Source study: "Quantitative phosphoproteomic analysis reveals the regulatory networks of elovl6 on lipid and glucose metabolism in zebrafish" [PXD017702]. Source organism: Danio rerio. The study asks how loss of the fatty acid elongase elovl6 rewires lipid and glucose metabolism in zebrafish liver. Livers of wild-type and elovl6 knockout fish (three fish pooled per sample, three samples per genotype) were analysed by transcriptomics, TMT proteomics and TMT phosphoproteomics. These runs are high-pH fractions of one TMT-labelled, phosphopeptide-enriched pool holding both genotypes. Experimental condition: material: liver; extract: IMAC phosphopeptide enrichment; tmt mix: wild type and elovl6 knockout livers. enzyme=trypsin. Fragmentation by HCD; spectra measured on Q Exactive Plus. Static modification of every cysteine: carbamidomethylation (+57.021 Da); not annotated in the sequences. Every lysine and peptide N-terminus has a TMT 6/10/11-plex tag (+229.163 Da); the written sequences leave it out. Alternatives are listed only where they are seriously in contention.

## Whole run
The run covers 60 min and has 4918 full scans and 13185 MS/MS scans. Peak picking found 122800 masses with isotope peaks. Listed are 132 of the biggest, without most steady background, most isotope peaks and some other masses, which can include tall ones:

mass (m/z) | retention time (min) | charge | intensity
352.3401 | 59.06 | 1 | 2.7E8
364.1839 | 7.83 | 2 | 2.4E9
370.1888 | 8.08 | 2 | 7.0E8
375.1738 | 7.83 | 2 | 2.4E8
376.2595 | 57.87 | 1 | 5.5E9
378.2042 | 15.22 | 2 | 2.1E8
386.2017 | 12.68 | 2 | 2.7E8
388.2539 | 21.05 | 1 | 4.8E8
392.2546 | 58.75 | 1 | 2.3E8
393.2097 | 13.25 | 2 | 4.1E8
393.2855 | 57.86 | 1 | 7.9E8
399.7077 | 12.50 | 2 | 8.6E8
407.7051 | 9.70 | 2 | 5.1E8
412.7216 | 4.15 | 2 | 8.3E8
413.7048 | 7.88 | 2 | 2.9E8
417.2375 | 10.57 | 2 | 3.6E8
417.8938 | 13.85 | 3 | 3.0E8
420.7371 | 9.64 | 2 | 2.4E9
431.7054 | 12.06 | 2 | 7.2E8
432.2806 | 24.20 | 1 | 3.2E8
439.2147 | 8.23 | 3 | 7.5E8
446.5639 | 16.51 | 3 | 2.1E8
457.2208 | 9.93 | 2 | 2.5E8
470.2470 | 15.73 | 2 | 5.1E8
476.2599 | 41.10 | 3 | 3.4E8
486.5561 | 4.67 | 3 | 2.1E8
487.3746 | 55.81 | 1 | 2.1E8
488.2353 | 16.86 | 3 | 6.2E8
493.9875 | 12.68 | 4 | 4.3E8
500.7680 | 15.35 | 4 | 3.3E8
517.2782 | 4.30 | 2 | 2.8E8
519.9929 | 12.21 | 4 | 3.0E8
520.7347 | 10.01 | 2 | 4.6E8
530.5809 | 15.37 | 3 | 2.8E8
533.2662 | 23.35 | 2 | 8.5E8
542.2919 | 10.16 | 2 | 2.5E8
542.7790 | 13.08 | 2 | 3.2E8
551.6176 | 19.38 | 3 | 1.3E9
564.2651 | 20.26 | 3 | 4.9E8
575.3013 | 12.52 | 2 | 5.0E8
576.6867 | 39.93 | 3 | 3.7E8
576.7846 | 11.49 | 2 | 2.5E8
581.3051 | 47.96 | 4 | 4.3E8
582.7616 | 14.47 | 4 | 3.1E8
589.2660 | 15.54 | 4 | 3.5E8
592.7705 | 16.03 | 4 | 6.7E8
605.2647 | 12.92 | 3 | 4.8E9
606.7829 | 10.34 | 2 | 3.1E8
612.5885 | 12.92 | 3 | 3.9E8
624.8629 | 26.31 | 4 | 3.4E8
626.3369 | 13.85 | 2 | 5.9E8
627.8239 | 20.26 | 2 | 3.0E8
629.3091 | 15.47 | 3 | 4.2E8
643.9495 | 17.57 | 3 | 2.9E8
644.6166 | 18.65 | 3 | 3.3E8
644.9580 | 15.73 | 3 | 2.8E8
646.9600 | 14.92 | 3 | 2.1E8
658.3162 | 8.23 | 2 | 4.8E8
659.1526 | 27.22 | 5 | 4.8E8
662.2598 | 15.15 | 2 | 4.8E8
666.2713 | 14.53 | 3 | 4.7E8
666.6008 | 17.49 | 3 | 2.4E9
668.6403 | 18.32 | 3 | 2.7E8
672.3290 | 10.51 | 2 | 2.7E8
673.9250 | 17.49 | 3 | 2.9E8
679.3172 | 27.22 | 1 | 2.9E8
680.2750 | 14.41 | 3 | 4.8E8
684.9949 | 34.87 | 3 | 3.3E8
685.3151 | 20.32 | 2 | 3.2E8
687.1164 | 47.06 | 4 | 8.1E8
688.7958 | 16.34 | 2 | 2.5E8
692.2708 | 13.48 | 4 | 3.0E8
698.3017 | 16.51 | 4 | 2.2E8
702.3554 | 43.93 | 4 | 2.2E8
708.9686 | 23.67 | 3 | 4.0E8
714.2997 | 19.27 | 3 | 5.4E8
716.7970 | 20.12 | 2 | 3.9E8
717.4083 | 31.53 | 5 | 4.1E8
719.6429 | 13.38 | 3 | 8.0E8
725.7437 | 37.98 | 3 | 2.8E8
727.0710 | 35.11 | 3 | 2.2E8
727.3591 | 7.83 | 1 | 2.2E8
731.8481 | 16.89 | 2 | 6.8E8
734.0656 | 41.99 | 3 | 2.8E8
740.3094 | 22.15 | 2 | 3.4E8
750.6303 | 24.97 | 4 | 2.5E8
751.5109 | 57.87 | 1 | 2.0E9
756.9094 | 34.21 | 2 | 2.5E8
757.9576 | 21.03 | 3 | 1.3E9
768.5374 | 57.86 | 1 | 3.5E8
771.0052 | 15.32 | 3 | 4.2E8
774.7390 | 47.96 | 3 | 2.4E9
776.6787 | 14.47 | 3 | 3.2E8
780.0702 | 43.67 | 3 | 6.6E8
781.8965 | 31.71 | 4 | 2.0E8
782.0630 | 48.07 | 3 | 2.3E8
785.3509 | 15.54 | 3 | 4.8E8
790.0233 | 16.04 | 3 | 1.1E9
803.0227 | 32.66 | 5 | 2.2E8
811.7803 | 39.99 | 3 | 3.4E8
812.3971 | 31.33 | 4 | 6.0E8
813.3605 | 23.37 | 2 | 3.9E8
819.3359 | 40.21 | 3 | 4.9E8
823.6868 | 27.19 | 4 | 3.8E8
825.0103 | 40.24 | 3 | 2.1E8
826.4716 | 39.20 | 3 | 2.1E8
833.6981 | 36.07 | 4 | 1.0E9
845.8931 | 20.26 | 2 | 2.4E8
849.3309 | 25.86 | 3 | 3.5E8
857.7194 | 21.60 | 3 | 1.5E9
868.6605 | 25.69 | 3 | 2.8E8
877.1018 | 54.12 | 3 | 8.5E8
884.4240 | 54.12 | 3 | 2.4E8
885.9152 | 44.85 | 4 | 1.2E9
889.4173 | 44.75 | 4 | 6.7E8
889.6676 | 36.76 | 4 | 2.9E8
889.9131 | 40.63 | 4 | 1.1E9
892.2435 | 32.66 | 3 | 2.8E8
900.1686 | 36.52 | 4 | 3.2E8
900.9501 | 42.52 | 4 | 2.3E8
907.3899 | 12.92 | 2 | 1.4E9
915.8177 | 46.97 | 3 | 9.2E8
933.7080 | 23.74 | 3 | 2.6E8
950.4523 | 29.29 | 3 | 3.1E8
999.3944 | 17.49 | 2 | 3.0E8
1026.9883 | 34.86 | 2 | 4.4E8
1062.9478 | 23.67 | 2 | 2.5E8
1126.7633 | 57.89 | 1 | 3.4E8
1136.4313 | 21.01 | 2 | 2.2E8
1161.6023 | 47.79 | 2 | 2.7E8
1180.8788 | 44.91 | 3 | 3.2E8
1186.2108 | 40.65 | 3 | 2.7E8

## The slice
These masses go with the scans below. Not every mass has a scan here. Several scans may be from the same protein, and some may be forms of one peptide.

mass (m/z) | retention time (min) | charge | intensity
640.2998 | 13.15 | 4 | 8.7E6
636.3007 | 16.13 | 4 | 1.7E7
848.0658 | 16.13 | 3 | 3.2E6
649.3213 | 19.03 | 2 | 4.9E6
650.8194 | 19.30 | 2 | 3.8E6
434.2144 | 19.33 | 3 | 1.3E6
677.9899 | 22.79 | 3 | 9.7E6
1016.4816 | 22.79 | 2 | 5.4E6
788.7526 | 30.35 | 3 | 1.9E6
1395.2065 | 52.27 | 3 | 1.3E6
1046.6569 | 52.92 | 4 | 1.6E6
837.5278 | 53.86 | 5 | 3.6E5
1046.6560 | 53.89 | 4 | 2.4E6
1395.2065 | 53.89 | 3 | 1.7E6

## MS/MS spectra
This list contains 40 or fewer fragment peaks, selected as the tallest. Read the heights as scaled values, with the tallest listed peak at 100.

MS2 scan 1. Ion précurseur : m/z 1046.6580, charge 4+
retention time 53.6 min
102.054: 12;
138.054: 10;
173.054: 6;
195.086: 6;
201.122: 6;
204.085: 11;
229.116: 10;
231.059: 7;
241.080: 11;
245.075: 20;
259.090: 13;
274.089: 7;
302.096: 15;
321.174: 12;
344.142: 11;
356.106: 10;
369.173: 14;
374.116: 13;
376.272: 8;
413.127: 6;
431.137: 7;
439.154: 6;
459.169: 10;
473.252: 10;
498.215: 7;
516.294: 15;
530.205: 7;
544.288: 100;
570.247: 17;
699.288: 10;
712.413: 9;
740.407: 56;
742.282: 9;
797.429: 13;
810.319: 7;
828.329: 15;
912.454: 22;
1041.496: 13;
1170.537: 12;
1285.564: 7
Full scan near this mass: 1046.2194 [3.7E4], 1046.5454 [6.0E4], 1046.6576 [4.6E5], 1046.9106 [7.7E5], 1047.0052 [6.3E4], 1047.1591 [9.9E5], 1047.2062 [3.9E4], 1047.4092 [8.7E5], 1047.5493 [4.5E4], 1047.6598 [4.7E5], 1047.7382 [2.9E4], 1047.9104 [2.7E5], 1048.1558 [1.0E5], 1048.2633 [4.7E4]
Proposed sequence: EGGAPVGDEEDEEADDLDLDDAEEDDS(ph)DVEEGHDEL (prob. 90%)
Identified fragments: y5 (570.247), y6 (699.288), y7 (828.329), b3 (473.252), b4 (544.288), b6 (740.407), b7 (797.429), b8 (912.454), b9 (1041.496), b10 (1170.537), b11 (1285.564), y7-H2O (810.319), a4 (516.294), a6 (712.413), internal GD (173.054), internal GH (195.086), internal DL-CO (201.122), internal DL (229.116), internal DD (231.059), internal EE-H2O (241.080), internal DE (245.075), internal EE (259.090), internal GDE (302.096), internal DDL (344.142), internal DEE-H2O (356.106), internal PVGD (369.173), internal DEE (374.116), internal GDEE (431.137), internal EGHD (439.154), internal DDLD (459.169), internal PVGDE (498.215), imm. E (102.054)

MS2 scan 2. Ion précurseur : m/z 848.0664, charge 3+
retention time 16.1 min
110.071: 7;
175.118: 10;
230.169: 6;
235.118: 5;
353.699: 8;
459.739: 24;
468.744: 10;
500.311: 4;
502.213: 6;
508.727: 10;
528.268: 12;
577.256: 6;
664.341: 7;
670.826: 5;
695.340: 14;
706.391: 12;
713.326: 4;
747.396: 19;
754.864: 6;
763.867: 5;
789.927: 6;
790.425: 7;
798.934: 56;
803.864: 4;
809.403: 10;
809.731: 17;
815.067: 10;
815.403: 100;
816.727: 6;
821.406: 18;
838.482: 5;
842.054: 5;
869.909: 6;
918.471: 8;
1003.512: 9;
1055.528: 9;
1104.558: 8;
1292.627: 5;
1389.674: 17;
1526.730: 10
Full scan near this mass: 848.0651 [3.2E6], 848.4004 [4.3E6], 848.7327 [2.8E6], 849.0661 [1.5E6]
Proposed sequence: NRHS(ph)PDHPGMTGAQPSTSSLR (prob. 90%)
Identified fragments: y1 (175.118), y7 (747.396), y10 (1003.512), y11 (1104.558), y13 (1292.627), y14 (1389.674), y14^2 (695.340), y15 (1526.730), y15^2 (763.867), y17^2 (869.909), b2 (500.311), b6^2 (508.727), b7^2 (577.256), y15-H2O^2 (754.864), b4-H3PO4 (706.391), b4-H3PO4^2 (353.699), b6-H3PO4 (918.471), b6-H3PO4^2 (459.739), b7-H3PO4 (1055.528), b7-H3PO4^2 (528.268), b10-H3PO4^2 (670.826), p-H3PO4^3 (815.403), p-H2O^3 (842.054), internal HP (235.118), imm. H (110.071), whole tag (230.169)

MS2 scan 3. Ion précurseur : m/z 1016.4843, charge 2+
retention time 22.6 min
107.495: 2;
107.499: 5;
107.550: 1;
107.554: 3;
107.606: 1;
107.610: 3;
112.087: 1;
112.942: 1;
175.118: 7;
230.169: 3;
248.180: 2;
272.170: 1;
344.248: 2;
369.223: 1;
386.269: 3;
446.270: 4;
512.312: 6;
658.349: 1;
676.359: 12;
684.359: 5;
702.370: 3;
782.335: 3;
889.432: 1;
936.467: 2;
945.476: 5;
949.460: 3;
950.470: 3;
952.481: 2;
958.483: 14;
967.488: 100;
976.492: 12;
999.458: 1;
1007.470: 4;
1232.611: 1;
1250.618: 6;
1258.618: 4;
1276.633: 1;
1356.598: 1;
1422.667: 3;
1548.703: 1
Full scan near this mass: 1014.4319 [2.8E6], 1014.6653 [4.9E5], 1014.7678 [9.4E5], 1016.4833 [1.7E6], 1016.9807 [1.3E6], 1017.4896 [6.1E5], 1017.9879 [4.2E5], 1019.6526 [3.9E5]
Proposed sequence: RGS(ph)GDTSISADTEASIR (prob. 90%)
Identified fragments: y1 (175.118), y4 (446.270), y6 (676.359), y9 (949.460), y12 (1250.618), y14 (1422.667), b1 (386.269), b5 (782.335), b11 (1356.598), y6-H2O (658.349), y12-H2O (1232.611), y16-H3PO4 (1548.703), b3-H3PO4 (512.312), b5-H3PO4 (684.359), b11-H3PO4 (1258.618), p-H3PO4^2 (967.488), p-H2O^2 (1007.470), imm. R-NH3 (112.087), whole tag (230.169), y9 isotope (950.470)

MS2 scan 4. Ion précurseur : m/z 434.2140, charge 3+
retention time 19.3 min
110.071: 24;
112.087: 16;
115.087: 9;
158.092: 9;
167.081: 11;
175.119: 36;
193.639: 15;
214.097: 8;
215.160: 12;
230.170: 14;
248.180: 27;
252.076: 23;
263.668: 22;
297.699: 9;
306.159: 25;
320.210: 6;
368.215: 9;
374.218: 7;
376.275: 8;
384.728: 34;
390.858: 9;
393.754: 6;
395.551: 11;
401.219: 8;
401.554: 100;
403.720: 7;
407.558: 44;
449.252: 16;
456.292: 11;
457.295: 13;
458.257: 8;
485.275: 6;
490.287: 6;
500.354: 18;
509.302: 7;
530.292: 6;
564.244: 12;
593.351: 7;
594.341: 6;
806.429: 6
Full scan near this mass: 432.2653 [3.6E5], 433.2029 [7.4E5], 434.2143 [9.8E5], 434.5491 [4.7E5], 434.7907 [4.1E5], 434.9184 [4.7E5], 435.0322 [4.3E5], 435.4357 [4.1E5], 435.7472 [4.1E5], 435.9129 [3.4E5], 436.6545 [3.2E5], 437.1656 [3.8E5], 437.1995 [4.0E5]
Proposed sequence: RAS(ph)LEEMR (prob. 95%)
Identified fragments: y1 (175.119), y2 (306.159), y4 (564.244), b1^2 (193.639), y1-NH3 (158.092), b3-H3PO4^2 (263.668), b4-H3PO4^2 (320.210), b5-H3PO4^2 (384.728), b6-H3PO4^2 (449.252), p-H3PO4^3 (401.554), imm. R-NH3 (112.087), whole tag (230.170)

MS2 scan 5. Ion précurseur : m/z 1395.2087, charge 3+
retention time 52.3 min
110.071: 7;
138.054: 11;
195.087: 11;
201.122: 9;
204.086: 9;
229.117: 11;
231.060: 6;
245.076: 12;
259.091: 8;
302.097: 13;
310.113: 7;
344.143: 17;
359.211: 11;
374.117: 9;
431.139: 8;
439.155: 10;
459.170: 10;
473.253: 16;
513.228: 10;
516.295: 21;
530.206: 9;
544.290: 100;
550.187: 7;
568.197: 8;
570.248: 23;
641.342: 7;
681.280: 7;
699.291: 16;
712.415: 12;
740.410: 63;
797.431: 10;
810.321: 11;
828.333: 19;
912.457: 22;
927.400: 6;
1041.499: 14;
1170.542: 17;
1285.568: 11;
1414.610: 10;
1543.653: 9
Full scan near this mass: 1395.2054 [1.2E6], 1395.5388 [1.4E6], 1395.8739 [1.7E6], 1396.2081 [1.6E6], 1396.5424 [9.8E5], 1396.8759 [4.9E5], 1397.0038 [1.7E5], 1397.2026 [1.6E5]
Same neutral mass as scan 1, at another charge. Shared peaks include that scan's b7, b8, b9, b10, b11, y5, y6 and y7.
Proposed sequence: EGGAPVGDEEDEEADDLDLDDAEEDDS(ph)DVEEGHDEL (prob. 90%)
Identified fragments: y4 (513.228), y5 (570.248), y6 (699.291), y7 (828.333), y8 (927.400), b1 (359.211), b3 (473.253), b4 (544.290), b5 (641.342), b6 (740.410), b7 (797.431), b8 (912.457), b9 (1041.499), b10 (1170.542), b11 (1285.568), b12 (1414.610), b13 (1543.653), y6-H2O (681.280), y7-H2O (810.321), a4 (516.295), a6 (712.415), internal GH (195.087), internal DL-CO (201.122), internal DL (229.117), internal DD (231.060), internal DE (245.076), internal EE (259.091), internal GDE (302.097), internal GHD (310.113), internal DDL (344.143), internal DEE (374.117), internal GDEE (431.139), internal EGHD (439.155), internal DDLD (459.170), imm. H (110.071)

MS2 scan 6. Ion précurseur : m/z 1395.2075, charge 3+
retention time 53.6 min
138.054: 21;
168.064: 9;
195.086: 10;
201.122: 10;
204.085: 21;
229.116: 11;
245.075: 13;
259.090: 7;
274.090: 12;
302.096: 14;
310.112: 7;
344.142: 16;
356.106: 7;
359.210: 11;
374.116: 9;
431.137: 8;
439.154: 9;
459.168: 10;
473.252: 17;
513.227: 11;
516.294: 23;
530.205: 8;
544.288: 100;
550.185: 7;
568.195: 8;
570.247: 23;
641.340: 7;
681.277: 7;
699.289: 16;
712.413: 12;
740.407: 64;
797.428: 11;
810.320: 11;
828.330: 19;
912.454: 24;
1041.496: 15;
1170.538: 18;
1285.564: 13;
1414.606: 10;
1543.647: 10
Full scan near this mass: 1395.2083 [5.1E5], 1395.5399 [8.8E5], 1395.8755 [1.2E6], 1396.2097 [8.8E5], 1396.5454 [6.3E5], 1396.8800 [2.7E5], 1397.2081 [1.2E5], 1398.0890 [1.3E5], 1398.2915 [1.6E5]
Same neutral mass as scan 1, at another charge and at about the same time. Shared peaks include scan 1's b7, b8, b9, b10, b11, y5, y6 and y7.
Proposed sequence: EGGAPVGDEEDEEADDLDLDDAEEDDS(ph)DVEEGHDEL (prob. 90%)
Identified fragments: y4 (513.227), y5 (570.247), y6 (699.289), y7 (828.330), b1 (359.210), b3 (473.252), b4 (544.288), b5 (641.340), b6 (740.407), b7 (797.428), b8 (912.454), b9 (1041.496), b10 (1170.538), b11 (1285.564), b12 (1414.606), b13 (1543.647), y6-H2O (681.277), y7-H2O (810.320), a4 (516.294), a6 (712.413), internal GH (195.086), internal DL-CO (201.122), internal DL (229.116), internal DE (245.075), internal EE (259.090), internal GDE (302.096), internal GHD (310.112), internal DDL (344.142), internal DEE-H2O (356.106), internal DEE (374.116), internal GDEE (431.137), internal EGHD (439.154), internal DDLD (459.168)

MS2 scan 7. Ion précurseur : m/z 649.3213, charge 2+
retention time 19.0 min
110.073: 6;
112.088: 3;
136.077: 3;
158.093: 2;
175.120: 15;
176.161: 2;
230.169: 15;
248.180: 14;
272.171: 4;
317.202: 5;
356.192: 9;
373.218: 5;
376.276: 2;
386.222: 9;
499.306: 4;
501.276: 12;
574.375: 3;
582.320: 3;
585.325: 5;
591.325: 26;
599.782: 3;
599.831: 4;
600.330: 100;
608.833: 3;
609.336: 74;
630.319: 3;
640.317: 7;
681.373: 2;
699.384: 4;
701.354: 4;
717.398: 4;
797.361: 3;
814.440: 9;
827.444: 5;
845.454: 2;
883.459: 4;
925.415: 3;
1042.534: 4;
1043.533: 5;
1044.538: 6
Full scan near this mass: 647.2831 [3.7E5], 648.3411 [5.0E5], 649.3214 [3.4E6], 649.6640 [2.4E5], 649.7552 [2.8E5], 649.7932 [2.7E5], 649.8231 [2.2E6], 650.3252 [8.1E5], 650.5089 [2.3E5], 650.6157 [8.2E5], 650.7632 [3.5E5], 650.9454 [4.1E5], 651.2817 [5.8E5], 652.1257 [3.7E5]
Proposed sequence: SS(ph)LAEQPTR (prob. 98%)
Identified fragments: y1 (175.120), y3 (373.218), y4 (501.276), y5 (630.319), y6 (701.354), y7 (814.440), b1 (317.202), b5 (797.361), b6 (925.415), y1-NH3 (158.093), y3-NH3 (356.192), y8-H3PO4 (883.459), b2-H3PO4 (386.222), b3-H3PO4 (499.306), b5-H3PO4 (699.384), b6-H3PO4 (827.444), p-H3PO4^2 (600.330), p-H2O^2 (640.317), imm. R-NH3 (112.088), whole tag (230.169)

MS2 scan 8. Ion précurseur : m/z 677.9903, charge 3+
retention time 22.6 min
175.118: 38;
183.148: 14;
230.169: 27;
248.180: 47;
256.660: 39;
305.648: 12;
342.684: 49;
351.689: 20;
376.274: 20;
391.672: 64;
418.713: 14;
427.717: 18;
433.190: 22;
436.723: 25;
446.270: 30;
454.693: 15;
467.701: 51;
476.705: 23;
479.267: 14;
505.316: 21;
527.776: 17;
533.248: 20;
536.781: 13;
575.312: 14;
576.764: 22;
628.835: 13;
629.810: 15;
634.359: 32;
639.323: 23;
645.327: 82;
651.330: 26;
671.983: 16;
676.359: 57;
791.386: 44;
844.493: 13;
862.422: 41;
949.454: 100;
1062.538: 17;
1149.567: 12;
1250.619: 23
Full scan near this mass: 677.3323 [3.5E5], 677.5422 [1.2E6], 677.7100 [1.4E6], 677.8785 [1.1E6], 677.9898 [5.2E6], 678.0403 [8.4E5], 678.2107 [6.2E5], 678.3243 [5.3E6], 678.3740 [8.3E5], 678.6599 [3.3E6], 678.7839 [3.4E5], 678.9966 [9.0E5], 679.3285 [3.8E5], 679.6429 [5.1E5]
The same neutral mass as scan 3, in a different charge state and at about the same time. Recurring here: scan 3's y1, y4, y6, y9 and y12.
Proposed sequence: RGS(ph)GDTSISADTEASIR (prob. 99%)
Identified fragments: y1 (175.118), y4 (446.270), y5 (575.312), y6 (676.359), y7 (791.386), y8 (862.422), y9 (949.454), y10 (1062.538), y11 (1149.567), y12 (1250.619), b3^2 (305.648), b5^2 (391.672), b3-H3PO4^2 (256.660), b5-H3PO4^2 (342.684), b6-H2O^2 (433.190), b7-H3PO4^2 (436.723), b7-H2O^2 (476.705), b8-H2O^2 (533.248), b9-H3PO4^2 (536.781), b9-H2O^2 (576.764), b11-H3PO4^2 (629.810), p-H3PO4^3 (645.327), p-H2O^3 (671.983), whole tag (230.169)

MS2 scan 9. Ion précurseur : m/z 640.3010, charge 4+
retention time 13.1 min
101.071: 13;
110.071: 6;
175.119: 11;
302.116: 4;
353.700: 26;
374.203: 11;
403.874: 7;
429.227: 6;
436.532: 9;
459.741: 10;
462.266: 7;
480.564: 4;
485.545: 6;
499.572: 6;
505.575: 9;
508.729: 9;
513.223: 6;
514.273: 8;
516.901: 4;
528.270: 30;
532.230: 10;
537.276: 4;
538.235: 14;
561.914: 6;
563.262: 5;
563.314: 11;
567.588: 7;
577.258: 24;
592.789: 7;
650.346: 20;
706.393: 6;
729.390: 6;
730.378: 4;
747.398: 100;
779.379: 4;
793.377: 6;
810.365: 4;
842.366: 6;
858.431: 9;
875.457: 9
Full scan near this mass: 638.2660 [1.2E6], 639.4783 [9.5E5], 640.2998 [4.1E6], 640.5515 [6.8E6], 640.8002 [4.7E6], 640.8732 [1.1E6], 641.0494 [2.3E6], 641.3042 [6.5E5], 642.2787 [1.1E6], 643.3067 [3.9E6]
Relative to scan 2, the neutral mass is about 16.00 Da heavier. Recurring here: that scan's b6^2, b7^2, y1 and y7.
Proposed sequence: NRHS(ph)PDHPGM(ox)TGAQPSTSSLR (prob. 99%)
Identified fragments: y1 (175.119), y4 (462.266), y5 (563.314), y6 (650.346), y7 (747.398), y7^2 (374.203), y8 (875.457), b6^2 (508.729), b7^2 (577.258), b9^3 (436.532), b10^3 (485.545), b12^3 (538.235), b13^2 (842.366), b13^3 (561.914), y7-H2O (729.390), y7-NH3 (730.378), y8-NH3 (858.431), y8-H2O^2 (429.227), b4-H3PO4 (706.393), b4-H3PO4^2 (353.700), b6-H3PO4^2 (459.741), b7-H3PO4^2 (528.270), b13-H3PO4^2 (793.377), internal PGM(ox) (302.116), imm. Q (101.071), imm. H (110.071)

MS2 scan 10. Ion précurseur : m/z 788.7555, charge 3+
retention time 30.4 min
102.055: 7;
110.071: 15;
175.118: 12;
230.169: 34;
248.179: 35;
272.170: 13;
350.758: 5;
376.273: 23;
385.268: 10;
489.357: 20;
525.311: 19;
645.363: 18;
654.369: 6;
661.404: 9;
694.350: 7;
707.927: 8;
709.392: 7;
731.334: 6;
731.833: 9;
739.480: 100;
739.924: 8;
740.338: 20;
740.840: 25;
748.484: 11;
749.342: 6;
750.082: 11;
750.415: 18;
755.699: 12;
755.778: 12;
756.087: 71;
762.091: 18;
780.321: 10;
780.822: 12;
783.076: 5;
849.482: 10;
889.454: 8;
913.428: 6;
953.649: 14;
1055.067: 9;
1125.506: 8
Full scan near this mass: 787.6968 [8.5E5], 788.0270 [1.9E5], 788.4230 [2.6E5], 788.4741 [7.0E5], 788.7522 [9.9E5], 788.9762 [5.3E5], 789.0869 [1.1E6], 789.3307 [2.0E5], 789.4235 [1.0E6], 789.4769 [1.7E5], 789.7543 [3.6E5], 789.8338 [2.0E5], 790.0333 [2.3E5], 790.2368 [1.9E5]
Proposed sequence: LKS(ph)YQNDQSTGDIK (prob. 99%)
Identified fragments: y1 (376.273), y2 (489.357), y4 (661.404), y6 (849.482), b2^2 (350.758), b7^2 (694.350), b3-H3PO4^2 (385.268), b7-H3PO4^2 (645.363), b8-H3PO4^2 (709.392), b12-H3PO4^2 (889.454), p-H3PO4^3 (756.087), p-NH3^3 (783.076), whole tag (230.169)

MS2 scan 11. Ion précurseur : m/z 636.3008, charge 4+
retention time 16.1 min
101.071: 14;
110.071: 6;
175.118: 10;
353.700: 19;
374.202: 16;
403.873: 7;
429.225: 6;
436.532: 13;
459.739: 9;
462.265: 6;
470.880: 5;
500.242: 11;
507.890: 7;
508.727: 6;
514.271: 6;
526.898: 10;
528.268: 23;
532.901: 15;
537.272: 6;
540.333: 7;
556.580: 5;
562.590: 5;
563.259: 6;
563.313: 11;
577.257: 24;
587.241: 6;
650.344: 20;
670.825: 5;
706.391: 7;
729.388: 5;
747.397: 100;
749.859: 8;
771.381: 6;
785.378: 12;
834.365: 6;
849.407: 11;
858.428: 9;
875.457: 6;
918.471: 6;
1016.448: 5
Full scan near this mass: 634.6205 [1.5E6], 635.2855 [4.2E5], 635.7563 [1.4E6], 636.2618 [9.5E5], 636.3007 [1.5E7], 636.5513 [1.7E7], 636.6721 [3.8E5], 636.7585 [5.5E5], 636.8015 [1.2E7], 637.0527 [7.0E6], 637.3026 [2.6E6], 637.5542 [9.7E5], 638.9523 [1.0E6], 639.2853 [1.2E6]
The same neutral mass as scan 2, at another charge and at about the same time. Recurring here: that scan's b6^2, b7^2, y1 and y7.
Proposed sequence: NRHS(ph)PDHPGMTGAQPSTSSLR (prob. 99%)
Identified fragments: y1 (175.118), y4 (462.265), y5 (563.313), y6 (650.344), y7 (747.397), y7^2 (374.202), y8 (875.457), b6 (1016.448), b6^2 (508.727), b7^2 (577.257), b9^3 (436.532), b12^3 (532.901), b13^2 (834.365), b13^3 (556.580), y7-H2O (729.388), y8-NH3 (858.428), y8-H2O^2 (429.225), b4-H3PO4 (706.391), b4-H3PO4^2 (353.700), b6-H3PO4 (918.471), b6-H3PO4^2 (459.739), b7-H3PO4^2 (528.268), b10-H3PO4^2 (670.825), b12-H3PO4^2 (749.859), b13-H3PO4^2 (785.378), b14-H3PO4^2 (849.407), imm. Q (101.071), imm. H (110.071)

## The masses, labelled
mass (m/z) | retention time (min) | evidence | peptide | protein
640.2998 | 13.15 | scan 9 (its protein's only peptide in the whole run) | NRHS(ph)PDHPGM(ox)TGAQPSTSSLR | med19b (rests on one peptide)
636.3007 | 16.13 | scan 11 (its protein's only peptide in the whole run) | NRHS(ph)PDHPGMTGAQPSTSSLR | med19b (rests on one peptide)
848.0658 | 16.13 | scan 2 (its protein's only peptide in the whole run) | NRHS(ph)PDHPGMTGAQPSTSSLR | med19b (rests on one peptide)
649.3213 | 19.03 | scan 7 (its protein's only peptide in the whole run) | SS(ph)LAEQPTR | wwc3 (rests on one peptide)
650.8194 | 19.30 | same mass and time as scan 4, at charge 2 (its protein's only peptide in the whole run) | RAS(ph)LEEMR | si:ch211-214e3.5 (rests on one peptide)
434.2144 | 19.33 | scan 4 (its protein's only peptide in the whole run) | RAS(ph)LEEMR | si:ch211-214e3.5 (rests on one peptide)
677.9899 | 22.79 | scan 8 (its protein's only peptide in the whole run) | RGS(ph)GDTSISADTEASIR | lrrfip1a (rests on one peptide)
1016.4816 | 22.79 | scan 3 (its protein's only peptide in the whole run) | RGS(ph)GDTSISADTEASIR | lrrfip1a (rests on one peptide)
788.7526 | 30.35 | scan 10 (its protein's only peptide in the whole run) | LKS(ph)YQNDQSTGDIK | hprt1 (rests on one peptide)
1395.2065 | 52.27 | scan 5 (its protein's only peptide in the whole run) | EGGAPVGDEEDEEADDLDLDDAEEDDS(ph)DVEEGHDEL | p4hb (rests on one peptide)
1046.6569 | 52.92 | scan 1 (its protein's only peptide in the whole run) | EGGAPVGDEEDEEADDLDLDDAEEDDS(ph)DVEEGHDEL | p4hb (rests on one peptide)
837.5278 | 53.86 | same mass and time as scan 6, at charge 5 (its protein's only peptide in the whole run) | EGGAPVGDEEDEEADDLDLDDAEEDDS(ph)DVEEGHDEL | p4hb (rests on one peptide)
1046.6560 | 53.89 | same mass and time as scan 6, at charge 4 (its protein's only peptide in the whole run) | EGGAPVGDEEDEEADDLDLDDAEEDDS(ph)DVEEGHDEL | p4hb (rests on one peptide)
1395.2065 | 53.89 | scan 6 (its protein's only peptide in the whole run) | EGGAPVGDEEDEEADDLDLDDAEEDDS(ph)DVEEGHDEL | p4hb (rests on one peptide)